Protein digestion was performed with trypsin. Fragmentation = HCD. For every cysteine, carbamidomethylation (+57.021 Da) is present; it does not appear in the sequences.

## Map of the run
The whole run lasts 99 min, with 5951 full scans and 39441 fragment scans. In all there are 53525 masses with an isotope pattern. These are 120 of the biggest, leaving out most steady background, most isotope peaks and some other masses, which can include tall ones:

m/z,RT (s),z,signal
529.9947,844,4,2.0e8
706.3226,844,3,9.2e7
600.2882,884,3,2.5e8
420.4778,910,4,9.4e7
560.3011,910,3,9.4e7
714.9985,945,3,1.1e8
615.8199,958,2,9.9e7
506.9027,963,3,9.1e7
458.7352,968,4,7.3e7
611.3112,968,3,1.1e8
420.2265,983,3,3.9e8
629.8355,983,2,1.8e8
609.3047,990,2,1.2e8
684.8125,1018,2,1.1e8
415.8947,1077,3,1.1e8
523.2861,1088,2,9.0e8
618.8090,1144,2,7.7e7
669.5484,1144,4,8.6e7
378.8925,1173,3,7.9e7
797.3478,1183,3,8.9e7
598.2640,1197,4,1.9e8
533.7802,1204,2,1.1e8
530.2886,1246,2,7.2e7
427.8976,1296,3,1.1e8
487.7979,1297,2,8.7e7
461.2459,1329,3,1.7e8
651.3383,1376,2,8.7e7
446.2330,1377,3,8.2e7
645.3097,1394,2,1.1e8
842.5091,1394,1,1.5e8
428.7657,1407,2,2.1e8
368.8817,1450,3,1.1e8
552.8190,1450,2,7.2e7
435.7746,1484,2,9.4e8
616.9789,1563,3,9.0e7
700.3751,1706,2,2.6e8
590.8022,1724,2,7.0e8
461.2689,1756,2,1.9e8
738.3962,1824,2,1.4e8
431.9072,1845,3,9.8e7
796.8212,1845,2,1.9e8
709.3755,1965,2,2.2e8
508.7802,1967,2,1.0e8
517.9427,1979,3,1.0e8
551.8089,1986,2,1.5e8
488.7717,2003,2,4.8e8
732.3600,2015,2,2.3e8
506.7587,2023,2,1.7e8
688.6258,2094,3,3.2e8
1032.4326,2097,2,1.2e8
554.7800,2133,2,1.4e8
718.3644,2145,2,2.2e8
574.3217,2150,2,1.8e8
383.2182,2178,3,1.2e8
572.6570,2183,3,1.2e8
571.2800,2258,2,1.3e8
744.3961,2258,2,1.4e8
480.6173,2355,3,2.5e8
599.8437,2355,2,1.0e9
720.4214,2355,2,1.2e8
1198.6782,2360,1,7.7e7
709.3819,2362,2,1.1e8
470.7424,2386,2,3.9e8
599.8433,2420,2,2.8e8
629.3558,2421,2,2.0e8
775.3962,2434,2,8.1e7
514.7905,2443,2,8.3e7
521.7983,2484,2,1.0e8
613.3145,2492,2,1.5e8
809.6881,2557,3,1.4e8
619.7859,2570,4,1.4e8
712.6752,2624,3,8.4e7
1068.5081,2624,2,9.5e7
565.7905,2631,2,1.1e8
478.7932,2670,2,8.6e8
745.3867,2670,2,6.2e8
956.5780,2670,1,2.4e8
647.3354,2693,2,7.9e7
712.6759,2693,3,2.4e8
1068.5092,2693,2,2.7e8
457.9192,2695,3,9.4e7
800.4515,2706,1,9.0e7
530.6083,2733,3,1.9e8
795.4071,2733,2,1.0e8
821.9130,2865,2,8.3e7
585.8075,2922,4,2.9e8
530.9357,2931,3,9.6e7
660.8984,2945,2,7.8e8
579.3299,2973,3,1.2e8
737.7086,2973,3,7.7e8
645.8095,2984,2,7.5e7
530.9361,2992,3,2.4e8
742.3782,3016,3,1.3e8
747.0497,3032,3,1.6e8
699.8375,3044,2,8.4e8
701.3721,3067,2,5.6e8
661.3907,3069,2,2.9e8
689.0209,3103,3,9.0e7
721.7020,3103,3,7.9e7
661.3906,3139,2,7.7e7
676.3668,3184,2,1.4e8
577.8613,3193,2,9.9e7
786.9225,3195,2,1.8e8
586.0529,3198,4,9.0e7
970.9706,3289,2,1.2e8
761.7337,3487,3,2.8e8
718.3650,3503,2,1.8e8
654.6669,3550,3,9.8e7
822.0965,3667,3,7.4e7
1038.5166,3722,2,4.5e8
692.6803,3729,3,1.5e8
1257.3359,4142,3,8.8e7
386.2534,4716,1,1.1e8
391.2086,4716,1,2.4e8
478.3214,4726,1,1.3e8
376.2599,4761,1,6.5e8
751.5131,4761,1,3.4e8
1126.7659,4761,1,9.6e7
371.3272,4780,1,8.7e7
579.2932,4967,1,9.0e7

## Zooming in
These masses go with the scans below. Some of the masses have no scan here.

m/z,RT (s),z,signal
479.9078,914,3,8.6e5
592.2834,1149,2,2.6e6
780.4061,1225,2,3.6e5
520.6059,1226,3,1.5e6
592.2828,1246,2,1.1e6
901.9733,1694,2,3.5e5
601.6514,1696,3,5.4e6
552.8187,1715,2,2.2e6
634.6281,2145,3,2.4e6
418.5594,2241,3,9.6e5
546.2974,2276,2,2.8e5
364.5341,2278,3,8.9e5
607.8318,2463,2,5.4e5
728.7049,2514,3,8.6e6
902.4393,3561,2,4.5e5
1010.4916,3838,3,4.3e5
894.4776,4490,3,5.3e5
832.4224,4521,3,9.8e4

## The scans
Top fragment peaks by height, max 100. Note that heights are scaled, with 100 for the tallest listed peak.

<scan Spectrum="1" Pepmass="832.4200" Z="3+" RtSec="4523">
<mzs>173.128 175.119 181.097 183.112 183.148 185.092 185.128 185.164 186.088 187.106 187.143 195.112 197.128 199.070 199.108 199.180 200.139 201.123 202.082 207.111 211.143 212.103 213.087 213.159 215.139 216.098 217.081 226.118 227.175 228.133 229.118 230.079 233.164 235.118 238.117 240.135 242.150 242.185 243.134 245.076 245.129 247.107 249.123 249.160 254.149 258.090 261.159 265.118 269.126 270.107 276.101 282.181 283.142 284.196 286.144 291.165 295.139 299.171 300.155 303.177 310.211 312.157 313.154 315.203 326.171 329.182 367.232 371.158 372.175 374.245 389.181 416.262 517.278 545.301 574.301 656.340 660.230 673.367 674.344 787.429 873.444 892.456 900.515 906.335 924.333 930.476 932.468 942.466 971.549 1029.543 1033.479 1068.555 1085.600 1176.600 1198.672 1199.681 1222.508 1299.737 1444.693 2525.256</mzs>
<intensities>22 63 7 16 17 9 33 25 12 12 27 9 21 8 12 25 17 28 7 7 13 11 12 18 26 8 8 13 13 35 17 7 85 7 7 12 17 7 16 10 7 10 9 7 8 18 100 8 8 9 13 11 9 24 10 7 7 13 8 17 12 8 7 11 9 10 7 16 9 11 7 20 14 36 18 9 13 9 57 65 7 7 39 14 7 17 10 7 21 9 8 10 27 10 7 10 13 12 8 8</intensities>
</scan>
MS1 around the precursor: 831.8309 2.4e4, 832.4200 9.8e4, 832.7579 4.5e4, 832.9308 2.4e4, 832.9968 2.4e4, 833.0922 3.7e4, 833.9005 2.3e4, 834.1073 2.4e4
Best candidate: FLLPASDCEYTLNALLEELQR
Chance of being right: 99%
Assignments:
175.12	y1+
303.18	y2+
416.26	y3+
545.30	y4+
674.34	y5+
787.43	y6+
900.52	y7+
971.55	y8+
1085.60	y9+
1198.67	y10+
1299.74	y11+
261.16	b2+
374.25	b3+
656.34	y5-H2O+
1068.56	y9-NH3+
233.16	a2+
282.18	internal LPA
299.17	internal LNA
329.18	internal TLN
371.16	internal PASD
372.18	internal LEE
660.23	internal PASDCE
1199.68	y10+ isotope

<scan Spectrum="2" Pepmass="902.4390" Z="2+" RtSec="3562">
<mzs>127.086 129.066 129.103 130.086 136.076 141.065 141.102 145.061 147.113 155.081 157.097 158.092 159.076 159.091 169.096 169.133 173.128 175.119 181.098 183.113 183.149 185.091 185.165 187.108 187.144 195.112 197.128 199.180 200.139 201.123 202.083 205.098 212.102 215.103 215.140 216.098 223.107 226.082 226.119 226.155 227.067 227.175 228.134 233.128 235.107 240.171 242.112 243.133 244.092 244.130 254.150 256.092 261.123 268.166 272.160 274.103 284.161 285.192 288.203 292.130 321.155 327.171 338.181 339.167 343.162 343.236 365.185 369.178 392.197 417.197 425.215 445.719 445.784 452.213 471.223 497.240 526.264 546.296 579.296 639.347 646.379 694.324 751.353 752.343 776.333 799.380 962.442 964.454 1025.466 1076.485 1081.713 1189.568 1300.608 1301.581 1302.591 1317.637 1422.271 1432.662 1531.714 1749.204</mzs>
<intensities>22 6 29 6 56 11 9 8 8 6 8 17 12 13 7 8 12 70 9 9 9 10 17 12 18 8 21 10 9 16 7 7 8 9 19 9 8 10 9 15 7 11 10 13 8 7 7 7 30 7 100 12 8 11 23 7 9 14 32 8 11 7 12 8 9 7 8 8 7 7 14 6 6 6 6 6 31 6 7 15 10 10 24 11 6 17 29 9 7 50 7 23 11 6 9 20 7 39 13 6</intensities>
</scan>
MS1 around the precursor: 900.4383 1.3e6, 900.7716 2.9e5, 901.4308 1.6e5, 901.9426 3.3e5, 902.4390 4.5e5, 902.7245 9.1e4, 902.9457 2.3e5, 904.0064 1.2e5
Best candidate: GTIVDQLNYCITSYR isolated at M+1
Chance of being right: 99%
Assignments:
175.12	y1+
338.18	y2+
425.22	y3+
526.26	y4+
639.35	y5+
799.38	y6+
962.44	y7+
1076.49	y8+
1189.57	y9+
1317.64	y10+
1432.66	y11+
1531.71	y12+
159.08	b2+
272.16	b3+
158.09	y1-NH3+
321.16	y2-NH3+
1300.61	y10-NH3+
141.07	b2-H2O+
254.15	b3-H2O+
187.11	internal VD-CO
187.14	internal TI-CO
197.13	internal TI-H2O
200.14	internal LN-CO
215.10	internal VD
215.14	internal TI
216.10	internal DQ-CO
228.13	internal LN
244.09	internal DQ
343.16	internal VDQ
471.22	internal DQLN
136.08	immonium Y

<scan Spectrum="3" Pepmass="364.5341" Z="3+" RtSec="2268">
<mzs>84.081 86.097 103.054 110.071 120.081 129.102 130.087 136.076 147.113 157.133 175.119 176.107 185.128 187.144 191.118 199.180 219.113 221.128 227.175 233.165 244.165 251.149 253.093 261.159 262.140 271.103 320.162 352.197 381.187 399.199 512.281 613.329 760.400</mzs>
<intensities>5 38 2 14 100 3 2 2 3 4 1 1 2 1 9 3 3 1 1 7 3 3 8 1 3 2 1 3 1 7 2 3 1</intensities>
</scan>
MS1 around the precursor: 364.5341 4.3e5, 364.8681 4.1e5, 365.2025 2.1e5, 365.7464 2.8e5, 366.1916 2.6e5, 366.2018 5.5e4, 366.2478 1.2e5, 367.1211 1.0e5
Best candidate: FLAFTLHDK
Chance of being right: 99%
Assignments:
147.11	y1+
262.14	y2+
399.20	y3+
512.28	y4+
613.33	y5+
760.40	y6+
261.16	b2+
129.10	y1-H2O+
130.09	y1-NH3+
381.19	y3-H2O+
233.17	a2+
157.13	internal LA-CO
185.13	internal LA
191.12	internal AF-CO
219.11	internal AF
251.15	internal LH
253.09	internal HD
320.16	internal AFT
352.20	internal TLH
84.08	immonium K-NH3
86.10	immonium L/I
110.07	immonium H
120.08	immonium F

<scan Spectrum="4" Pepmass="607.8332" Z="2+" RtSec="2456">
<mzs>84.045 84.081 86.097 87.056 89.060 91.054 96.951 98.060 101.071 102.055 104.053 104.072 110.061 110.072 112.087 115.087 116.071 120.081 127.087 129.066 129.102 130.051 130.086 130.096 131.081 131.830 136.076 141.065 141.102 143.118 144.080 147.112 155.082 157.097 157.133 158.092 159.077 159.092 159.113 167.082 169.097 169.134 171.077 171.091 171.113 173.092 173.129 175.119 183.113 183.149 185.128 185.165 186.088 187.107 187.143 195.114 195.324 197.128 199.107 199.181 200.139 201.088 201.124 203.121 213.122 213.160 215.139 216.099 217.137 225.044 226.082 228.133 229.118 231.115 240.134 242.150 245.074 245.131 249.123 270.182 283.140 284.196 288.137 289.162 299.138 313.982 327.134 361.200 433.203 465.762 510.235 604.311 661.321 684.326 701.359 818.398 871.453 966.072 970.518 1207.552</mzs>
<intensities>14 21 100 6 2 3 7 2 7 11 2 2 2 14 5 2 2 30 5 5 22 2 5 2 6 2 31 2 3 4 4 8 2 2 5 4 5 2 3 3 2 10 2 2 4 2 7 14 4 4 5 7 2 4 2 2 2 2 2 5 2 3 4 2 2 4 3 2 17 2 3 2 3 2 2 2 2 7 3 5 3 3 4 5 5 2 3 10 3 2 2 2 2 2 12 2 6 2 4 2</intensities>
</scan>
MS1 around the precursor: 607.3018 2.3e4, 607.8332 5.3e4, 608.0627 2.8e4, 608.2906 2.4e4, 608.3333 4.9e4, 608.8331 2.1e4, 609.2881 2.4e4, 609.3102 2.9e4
Best candidate: IMVGLPSVENR
Chance of being right: 95%
Assignments:
175.12	y1+
289.16	y2+
604.31	y5+
701.36	y6+
871.45	y8+
970.52	y9+
245.13	b2+
158.09	y1-NH3+
684.33	y6-NH3+
217.14	a2+
270.18	internal VGL
288.14	internal MVG
84.05	immonium E-H2O
86.10	immonium L/I
87.06	immonium N
102.06	immonium E
104.05	immonium M
112.09	immonium R-NH3

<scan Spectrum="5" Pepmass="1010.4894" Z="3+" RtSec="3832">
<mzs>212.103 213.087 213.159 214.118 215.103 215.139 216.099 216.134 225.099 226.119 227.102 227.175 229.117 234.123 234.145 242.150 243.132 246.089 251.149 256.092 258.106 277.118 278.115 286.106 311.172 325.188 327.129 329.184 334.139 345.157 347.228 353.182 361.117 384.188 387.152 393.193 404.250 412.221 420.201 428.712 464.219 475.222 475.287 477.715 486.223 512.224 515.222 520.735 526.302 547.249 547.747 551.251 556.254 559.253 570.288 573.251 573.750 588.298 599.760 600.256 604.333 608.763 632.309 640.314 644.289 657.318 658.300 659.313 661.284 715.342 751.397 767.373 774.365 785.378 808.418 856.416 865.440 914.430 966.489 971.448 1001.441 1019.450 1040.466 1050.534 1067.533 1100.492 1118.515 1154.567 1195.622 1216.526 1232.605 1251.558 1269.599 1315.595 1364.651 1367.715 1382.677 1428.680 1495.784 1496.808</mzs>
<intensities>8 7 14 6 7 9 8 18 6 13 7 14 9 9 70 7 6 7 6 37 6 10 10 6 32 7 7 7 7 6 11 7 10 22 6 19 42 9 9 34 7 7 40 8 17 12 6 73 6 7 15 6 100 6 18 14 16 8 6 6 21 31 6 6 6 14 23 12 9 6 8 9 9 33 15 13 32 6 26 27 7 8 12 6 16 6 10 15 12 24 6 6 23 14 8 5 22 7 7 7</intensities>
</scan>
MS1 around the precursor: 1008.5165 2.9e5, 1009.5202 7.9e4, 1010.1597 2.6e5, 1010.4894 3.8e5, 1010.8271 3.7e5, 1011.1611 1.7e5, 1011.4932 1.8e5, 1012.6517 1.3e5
Best candidate: LDQSLNNGEGFASSVQTLTHSILLGFDK + a calcium ion in place of two protons (+37.947 Da) (site open)
Chance of being right: 35%
Assignments:
1067.53	y9+
1382.68	y12+
229.12	b2+
785.38	b7+
971.45	b9+
767.37	b7-H2O+
1315.60	b13-H2O+
329.18	a3+

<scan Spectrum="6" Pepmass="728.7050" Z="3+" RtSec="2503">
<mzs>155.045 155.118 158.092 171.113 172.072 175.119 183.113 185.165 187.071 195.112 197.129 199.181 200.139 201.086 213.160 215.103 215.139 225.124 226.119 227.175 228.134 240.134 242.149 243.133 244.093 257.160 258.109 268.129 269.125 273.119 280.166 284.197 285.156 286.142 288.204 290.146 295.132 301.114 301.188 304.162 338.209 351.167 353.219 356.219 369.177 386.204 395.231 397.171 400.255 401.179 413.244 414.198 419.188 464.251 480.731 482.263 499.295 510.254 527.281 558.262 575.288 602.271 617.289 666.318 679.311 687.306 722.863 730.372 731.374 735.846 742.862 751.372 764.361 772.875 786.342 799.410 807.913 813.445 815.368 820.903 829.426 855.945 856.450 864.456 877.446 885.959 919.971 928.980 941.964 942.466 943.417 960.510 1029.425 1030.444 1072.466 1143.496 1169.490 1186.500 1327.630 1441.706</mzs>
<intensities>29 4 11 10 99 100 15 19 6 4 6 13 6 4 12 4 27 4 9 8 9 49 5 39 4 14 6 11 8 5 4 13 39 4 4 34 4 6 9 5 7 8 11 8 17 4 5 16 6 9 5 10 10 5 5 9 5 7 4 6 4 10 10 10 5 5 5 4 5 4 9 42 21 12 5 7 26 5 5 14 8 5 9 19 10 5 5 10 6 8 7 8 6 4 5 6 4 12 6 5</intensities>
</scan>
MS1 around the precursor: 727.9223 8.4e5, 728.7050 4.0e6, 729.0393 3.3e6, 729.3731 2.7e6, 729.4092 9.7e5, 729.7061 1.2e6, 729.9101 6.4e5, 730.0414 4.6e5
Best candidate: unidentified

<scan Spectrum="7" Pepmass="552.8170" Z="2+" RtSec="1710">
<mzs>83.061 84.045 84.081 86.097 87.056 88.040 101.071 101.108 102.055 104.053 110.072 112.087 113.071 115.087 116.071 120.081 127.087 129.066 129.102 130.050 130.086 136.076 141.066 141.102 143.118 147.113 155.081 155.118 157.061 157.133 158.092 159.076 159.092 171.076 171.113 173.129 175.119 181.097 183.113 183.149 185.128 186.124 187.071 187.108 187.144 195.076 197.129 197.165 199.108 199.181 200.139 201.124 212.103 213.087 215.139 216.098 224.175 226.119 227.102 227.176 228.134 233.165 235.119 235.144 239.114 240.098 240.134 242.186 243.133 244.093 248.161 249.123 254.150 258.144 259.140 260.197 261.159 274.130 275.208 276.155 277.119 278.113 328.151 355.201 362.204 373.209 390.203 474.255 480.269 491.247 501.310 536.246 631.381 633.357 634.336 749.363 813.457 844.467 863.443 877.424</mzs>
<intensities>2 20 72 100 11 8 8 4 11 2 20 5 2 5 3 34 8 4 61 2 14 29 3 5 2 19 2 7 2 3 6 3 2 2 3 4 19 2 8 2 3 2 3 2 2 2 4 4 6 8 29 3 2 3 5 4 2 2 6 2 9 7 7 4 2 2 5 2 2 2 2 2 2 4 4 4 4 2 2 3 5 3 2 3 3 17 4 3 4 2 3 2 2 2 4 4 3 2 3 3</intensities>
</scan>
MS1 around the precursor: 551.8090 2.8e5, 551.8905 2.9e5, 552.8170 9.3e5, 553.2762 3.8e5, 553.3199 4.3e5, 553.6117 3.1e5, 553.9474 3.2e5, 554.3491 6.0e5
Best candidate: KLFEITPEK
Chance of being right: 60%
Assignments:
147.11	y1+
276.16	y2+
373.21	y3+
474.26	y4+
863.44	y7+
242.19	b2+
631.38	b5+
129.10	y1-H2O+
130.09	y1-NH3+
258.14	y2-H2O+
355.20	y3-H2O+
224.18	b2-H2O+
101.11	a1+
328.15	internal TPE
390.20	internal LFE
491.25	internal FEIT
84.05	immonium E-H2O
84.08	immonium K-NH3
86.10	immonium L/I
102.06	immonium E
120.08	immonium F

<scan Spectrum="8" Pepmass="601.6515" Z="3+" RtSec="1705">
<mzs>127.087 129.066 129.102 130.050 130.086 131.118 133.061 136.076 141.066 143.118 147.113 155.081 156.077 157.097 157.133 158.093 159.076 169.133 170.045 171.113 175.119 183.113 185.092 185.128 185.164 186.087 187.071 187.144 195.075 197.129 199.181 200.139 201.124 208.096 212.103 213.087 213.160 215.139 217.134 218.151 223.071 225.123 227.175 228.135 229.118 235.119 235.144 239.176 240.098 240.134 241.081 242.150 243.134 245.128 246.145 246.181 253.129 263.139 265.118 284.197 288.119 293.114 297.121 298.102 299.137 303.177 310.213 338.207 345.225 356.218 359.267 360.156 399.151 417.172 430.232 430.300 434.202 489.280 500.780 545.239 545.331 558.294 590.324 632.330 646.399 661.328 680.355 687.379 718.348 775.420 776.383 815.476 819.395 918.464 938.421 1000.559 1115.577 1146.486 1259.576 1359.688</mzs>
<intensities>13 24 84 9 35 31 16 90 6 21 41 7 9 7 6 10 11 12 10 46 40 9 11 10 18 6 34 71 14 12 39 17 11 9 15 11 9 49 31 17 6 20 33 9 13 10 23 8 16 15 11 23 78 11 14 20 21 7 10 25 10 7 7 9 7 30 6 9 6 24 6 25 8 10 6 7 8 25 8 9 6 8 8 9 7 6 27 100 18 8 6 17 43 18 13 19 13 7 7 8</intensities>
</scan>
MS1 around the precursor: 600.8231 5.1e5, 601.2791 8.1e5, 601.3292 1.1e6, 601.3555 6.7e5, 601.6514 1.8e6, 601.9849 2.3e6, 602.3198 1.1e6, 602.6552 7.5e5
Best candidate: IQTTPFDGQKPGTSGLR
Chance of being right: 99%
Assignments:
175.12	y1+
345.23	y3+
590.32	y6+
687.38	y7+
815.48	y8+
1000.56	y10+
500.78	y10++
1115.58	y11+
558.29	y11++
1359.69	y13+
680.36	y13++
242.15	b2+
158.09	y1-NH3+
225.12	b2-NH3+

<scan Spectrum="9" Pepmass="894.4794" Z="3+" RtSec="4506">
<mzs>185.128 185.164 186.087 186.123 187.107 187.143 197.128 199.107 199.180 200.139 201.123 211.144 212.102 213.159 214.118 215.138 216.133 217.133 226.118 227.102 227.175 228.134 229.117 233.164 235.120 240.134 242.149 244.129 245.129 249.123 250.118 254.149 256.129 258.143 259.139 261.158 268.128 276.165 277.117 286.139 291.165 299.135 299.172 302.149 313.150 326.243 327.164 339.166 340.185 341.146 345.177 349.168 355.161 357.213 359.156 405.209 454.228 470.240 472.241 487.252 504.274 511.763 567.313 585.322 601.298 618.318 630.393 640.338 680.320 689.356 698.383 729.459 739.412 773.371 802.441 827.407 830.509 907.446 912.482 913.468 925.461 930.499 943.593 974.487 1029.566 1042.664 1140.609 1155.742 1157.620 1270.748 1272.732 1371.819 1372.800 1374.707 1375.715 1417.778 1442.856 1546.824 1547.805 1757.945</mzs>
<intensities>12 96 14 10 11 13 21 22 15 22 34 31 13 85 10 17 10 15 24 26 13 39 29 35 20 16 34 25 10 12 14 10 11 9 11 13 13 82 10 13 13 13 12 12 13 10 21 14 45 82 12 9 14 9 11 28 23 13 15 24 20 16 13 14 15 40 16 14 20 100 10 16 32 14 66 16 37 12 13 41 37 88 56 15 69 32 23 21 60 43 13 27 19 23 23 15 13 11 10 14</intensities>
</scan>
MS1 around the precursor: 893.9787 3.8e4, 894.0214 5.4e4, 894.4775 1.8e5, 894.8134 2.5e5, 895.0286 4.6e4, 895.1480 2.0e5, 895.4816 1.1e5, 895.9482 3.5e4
Best candidate: VILDGSPENPLEFIQVQIANVETR
Chance of being right: 99%
Assignments:
276.17	y2+
405.21	y3+
504.27	y4+
618.32	y5+
689.36	y6+
802.44	y7+
930.50	y8+
1029.57	y9+
1157.62	y10+
1417.78	y12+
1546.82	y13+
213.16	b2+
326.24	b3+
585.32	b6+
925.46	b9+
259.14	y2-NH3+
487.25	y4-NH3+
244.13	y4-NH3++
601.30	y5-NH3+
912.48	y8-H2O+
913.47	y8-NH3+
1140.61	y10-NH3+
567.31	b6-H2O+
907.45	b9-H2O+
185.16	a2+
185.13	internal IA
186.09	internal AN
186.12	internal NV-CO
199.11	internal PE-CO
199.18	internal IL-CO
200.14	internal QV-CO
201.12	internal LD-CO
211.14	internal PL
212.10	internal NP
214.12	internal NV
227.10	internal PE
227.18	internal IL
228.13	internal QV
229.12	internal LD
233.16	internal FI-CO
242.15	internal IQ
249.12	internal EF-CO
261.16	internal FI
277.12	internal EF
286.14	internal LDG
299.17	internal IAN
340.19	internal PLE
341.15	internal PEN
454.23	internal ENPL
680.32	internal PENPLE
Likely interfering peptide: SGVTATDLVLTVTQILR, charge 2, m/z 894.02; its peaks: b4+ 345.18, y5+ 630.39, y6+ 729.46, y7+ 830.51, y8+ 943.59, y9+ 1042.66, y10+ 1155.74, y12+ 1371.82, y13+ 1442.86

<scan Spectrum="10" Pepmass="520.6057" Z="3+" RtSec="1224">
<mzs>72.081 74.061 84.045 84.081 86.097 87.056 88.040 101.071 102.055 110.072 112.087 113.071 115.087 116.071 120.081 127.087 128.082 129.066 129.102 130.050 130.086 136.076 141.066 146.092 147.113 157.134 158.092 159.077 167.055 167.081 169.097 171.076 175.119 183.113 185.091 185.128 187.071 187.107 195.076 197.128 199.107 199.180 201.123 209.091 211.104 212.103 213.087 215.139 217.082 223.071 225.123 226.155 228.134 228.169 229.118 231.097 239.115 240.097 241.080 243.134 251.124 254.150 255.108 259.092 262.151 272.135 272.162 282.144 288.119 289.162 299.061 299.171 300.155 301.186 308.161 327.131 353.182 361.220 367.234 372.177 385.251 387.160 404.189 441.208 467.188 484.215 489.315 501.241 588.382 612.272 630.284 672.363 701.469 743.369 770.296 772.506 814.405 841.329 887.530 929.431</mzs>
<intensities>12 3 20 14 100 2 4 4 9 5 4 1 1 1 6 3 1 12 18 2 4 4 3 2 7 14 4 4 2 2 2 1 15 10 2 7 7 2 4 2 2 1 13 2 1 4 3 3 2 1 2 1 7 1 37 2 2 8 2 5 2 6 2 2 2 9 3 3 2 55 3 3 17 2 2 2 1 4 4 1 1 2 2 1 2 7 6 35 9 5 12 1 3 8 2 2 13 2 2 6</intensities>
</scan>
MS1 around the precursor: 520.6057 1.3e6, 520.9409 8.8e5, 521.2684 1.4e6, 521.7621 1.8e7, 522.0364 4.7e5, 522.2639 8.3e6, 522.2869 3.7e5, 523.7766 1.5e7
Best candidate: QQGEETDAIVKVSR
Chance of being right: 99%
Assignments:
175.12	y1+
262.15	y2+
361.22	y3+
489.32	y4+
588.38	y5+
701.47	y6+
772.51	y7+
887.53	y8+
158.09	y1-NH3+
239.12	b2-H2O+
240.10	b2-NH3+
770.30	b7-H2O+
841.33	b8-H2O+
101.07	a1+
288.12	internal TDA
300.16	internal DAI
72.08	immonium V
74.06	immonium T
84.05	immonium E-H2O
84.08	immonium K-NH3
86.10	immonium L/I
88.04	immonium D
102.06	immonium E
112.09	immonium R-NH3
Likely interfering peptide: LNALEPDNR, charge 2, m/z 521.27; its peaks: b2+ 228.13, y2+ 289.16, b3+ 299.17, y3+ 404.19, y4+ 501.24, y5+ 630.28, y6+ 743.37, y7+ 814.41

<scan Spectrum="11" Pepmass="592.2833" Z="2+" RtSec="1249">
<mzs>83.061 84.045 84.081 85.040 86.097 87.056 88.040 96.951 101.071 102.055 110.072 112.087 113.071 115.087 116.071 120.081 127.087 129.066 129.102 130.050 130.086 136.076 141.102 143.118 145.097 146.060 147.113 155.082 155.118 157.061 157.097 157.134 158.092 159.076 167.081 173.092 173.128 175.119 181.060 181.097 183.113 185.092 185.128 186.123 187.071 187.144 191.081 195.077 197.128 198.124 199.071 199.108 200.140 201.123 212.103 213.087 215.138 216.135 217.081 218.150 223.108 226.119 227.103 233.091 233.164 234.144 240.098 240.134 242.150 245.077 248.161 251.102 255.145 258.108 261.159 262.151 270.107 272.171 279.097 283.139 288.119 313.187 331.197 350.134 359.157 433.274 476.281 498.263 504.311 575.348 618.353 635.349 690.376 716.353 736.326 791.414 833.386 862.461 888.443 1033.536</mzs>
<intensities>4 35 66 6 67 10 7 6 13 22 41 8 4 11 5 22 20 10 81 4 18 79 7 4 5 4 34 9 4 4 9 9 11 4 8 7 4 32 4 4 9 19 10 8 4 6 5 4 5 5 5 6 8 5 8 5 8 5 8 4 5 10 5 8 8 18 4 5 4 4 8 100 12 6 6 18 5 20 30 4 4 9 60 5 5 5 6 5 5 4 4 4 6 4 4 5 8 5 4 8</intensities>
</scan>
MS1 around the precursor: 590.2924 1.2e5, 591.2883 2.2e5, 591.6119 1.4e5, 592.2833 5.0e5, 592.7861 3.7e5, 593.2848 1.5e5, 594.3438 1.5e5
Best candidate: unknown

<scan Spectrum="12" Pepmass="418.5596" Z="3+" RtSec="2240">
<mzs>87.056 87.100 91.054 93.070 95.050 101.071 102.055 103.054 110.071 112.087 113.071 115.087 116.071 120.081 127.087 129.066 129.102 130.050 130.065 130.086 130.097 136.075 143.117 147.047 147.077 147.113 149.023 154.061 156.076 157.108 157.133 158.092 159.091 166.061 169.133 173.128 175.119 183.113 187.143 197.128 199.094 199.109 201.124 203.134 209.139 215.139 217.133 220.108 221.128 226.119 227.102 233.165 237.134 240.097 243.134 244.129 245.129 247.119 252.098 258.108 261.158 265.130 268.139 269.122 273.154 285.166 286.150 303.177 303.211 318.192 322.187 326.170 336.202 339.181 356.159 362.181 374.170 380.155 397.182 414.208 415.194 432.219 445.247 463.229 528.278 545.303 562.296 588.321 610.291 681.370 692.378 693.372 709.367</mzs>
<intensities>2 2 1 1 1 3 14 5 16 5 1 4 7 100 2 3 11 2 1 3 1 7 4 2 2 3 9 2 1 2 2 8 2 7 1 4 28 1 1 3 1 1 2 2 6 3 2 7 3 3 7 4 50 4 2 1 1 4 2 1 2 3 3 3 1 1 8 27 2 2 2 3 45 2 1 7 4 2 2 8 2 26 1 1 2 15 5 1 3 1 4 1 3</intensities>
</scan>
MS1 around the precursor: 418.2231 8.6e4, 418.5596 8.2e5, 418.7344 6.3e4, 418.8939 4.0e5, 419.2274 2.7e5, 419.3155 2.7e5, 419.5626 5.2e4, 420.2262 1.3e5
Best candidate: VHVPEFLEQR
Chance of being right: 99%
Assignments:
175.12	y1+
303.18	y2+
432.22	y3+
545.30	y4+
273.15	y4++
692.38	y5+
237.13	b2+
336.20	b3+
217.13	b4++
562.30	b5+
709.37	b6+
157.11	y1-H2O+
158.09	y1-NH3+
285.17	y2-H2O+
286.15	y2-NH3+
414.21	y3-H2O+
415.19	y3-NH3+
528.28	y4-NH3+
318.19	b3-H2O+
209.14	a2+
681.37	a6+
169.13	internal VP-CO
197.13	internal VP
199.11	internal PE-CO
215.14	internal LE-CO
227.10	internal PE
233.17	internal FL-CO
240.10	internal EQ-H2O
243.13	internal LE
258.11	internal EQ
261.16	internal FL
326.17	internal VPE
356.16	internal PEF-H2O
374.17	internal PEF
463.23	internal HVPE
101.07	immonium Q
102.06	immonium E
110.07	immonium H
112.09	immonium R-NH3
120.08	immonium F

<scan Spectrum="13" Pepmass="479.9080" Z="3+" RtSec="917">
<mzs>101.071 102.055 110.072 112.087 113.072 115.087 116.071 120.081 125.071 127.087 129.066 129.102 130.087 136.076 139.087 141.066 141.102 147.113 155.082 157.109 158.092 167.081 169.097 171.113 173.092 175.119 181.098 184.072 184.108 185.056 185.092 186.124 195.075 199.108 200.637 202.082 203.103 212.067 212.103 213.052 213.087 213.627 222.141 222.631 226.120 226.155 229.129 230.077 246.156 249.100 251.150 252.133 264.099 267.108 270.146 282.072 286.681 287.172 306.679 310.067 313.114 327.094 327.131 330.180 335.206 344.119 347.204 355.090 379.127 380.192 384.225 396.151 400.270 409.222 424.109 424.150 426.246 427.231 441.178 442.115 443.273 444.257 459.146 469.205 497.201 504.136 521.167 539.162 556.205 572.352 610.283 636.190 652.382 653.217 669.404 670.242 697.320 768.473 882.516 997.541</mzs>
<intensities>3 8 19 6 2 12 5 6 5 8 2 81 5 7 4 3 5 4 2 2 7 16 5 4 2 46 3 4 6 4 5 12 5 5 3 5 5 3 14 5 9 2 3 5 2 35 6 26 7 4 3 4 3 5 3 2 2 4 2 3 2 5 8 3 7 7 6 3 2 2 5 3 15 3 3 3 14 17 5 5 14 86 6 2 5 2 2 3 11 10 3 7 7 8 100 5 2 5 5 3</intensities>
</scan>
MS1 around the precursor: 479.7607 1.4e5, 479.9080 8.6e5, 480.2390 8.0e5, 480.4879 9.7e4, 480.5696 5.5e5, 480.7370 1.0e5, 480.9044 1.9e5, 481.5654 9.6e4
Best candidate: PNDNDNVPKPTAR
Chance of being right: 99%
Assignments:
175.12	y1+
246.16	y2+
347.20	y3+
444.26	y4+
222.63	y4++
572.35	y5+
286.68	y5++
669.40	y6+
335.21	y6++
768.47	y7+
882.52	y8+
997.54	y9+
212.10	b2+
327.13	b3+
441.18	b4+
556.21	b5+
670.24	b6+
157.11	y1-H2O+
158.09	y1-NH3+
229.13	y2-NH3+
330.18	y3-NH3+
426.25	y4-H2O+
427.23	y4-NH3+
213.63	y4-H2O++
652.38	y6-NH3+
195.08	b2-NH3+
424.15	b4-NH3+
653.22	b6-NH3+
184.11	a2+
155.08	internal TA-H2O
171.11	internal PT-CO
173.09	internal TA
181.10	internal PT-H2O
199.11	internal PT
202.08	internal ND-CO
226.16	internal PK
230.08	internal ND
252.13	internal PTA-H2O
270.15	internal PTA
344.12	internal NDN
459.15	internal NDND
112.09	immonium R-NH3

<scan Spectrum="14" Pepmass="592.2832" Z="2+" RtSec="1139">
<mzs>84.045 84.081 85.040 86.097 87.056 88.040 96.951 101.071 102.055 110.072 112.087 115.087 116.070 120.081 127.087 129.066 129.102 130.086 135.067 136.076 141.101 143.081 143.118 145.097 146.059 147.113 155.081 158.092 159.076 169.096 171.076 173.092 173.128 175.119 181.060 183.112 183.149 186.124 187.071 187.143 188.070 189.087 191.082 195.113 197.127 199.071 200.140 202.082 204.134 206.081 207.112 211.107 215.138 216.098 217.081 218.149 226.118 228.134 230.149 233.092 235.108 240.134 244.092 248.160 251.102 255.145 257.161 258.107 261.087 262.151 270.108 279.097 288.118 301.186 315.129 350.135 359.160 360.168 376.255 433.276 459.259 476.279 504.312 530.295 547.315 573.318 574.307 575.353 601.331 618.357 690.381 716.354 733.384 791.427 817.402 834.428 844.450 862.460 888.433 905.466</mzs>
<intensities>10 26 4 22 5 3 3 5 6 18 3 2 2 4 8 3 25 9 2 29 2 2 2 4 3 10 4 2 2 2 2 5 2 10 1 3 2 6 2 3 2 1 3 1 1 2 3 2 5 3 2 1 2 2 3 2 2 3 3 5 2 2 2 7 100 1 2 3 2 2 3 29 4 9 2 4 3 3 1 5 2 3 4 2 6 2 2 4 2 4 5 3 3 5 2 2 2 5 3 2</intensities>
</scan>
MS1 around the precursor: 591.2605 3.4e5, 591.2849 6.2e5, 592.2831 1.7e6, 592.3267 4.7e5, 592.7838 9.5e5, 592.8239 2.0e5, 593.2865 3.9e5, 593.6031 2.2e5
Best candidate: DYATDAAGK[Carbamyl]TK
Chance of being right: 45%
Assignments:
147.11	y1+
248.16	y2+
476.28	y4+
547.32	y5+
618.36	y6+
733.38	y7+
834.43	y8+
905.47	y9+
279.10	b2+
350.14	b3+
129.10	y1-H2O+
130.09	y1-NH3+
230.15	y2-H2O+
459.26	y4-NH3+
530.30	y5-NH3+
601.33	y6-NH3+
716.35	y7-NH3+
817.40	y8-NH3+
888.43	y9-NH3+
261.09	b2-H2O+
88.04	a1+
251.10	a2+
101.07	internal AG-CO
115.09	internal AA-CO
129.07	internal AG
143.08	internal AA
145.10	internal AT-CO
155.08	internal AT-H2O
159.08	internal DA-CO
173.09	internal AT
187.07	internal DA
189.09	internal TD-CO
199.07	internal TD-H2O
207.11	internal YA-CO
217.08	internal TD
235.11	internal YA
258.11	internal DAA
270.11	internal ATD-H2O
288.12	internal ATD
315.13	internal DAAG
84.08	immonium K-NH3
136.08	immonium Y

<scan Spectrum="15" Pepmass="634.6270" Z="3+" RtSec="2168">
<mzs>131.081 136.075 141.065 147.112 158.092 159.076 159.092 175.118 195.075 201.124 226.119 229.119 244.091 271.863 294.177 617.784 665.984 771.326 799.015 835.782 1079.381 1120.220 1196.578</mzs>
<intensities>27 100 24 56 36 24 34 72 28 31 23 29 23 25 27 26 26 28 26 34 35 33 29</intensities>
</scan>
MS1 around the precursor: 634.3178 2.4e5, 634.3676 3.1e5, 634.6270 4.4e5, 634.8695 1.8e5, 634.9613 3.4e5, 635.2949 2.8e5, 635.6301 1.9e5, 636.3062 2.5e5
Best candidate: no peptide assigned

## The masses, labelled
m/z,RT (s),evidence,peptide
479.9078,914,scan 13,PNDNDNVPKPTAR
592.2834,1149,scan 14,DYATDAAGK[Carbamyl]TK (only a guess)
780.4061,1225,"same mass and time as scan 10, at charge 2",QQGEETDAIVKVSR
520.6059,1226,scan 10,QQGEETDAIVKVSR
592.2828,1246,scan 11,no label
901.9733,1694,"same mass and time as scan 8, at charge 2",IQTTPFDGQKPGTSGLR
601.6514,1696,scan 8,IQTTPFDGQKPGTSGLR
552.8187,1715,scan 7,KLFEITPEK (uncertain)
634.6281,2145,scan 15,no label
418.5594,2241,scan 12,VHVPEFLEQR
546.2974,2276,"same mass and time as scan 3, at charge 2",FLAFTLHDK
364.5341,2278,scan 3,FLAFTLHDK
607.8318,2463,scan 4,IMVGLPSVENR
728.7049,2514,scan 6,no label
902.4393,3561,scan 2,GTIVDQLNYCITSYR isolated at M+1
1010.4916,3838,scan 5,LDQSLNNGEGFASSVQTLTHSILLGFDK with a calcium ion in place of two protons (+37.947 Da); the site is not settled (only a guess)
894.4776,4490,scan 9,VILDGSPENPLEFIQVQIANVETR
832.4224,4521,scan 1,FLLPASDCEYTLNALLEELQR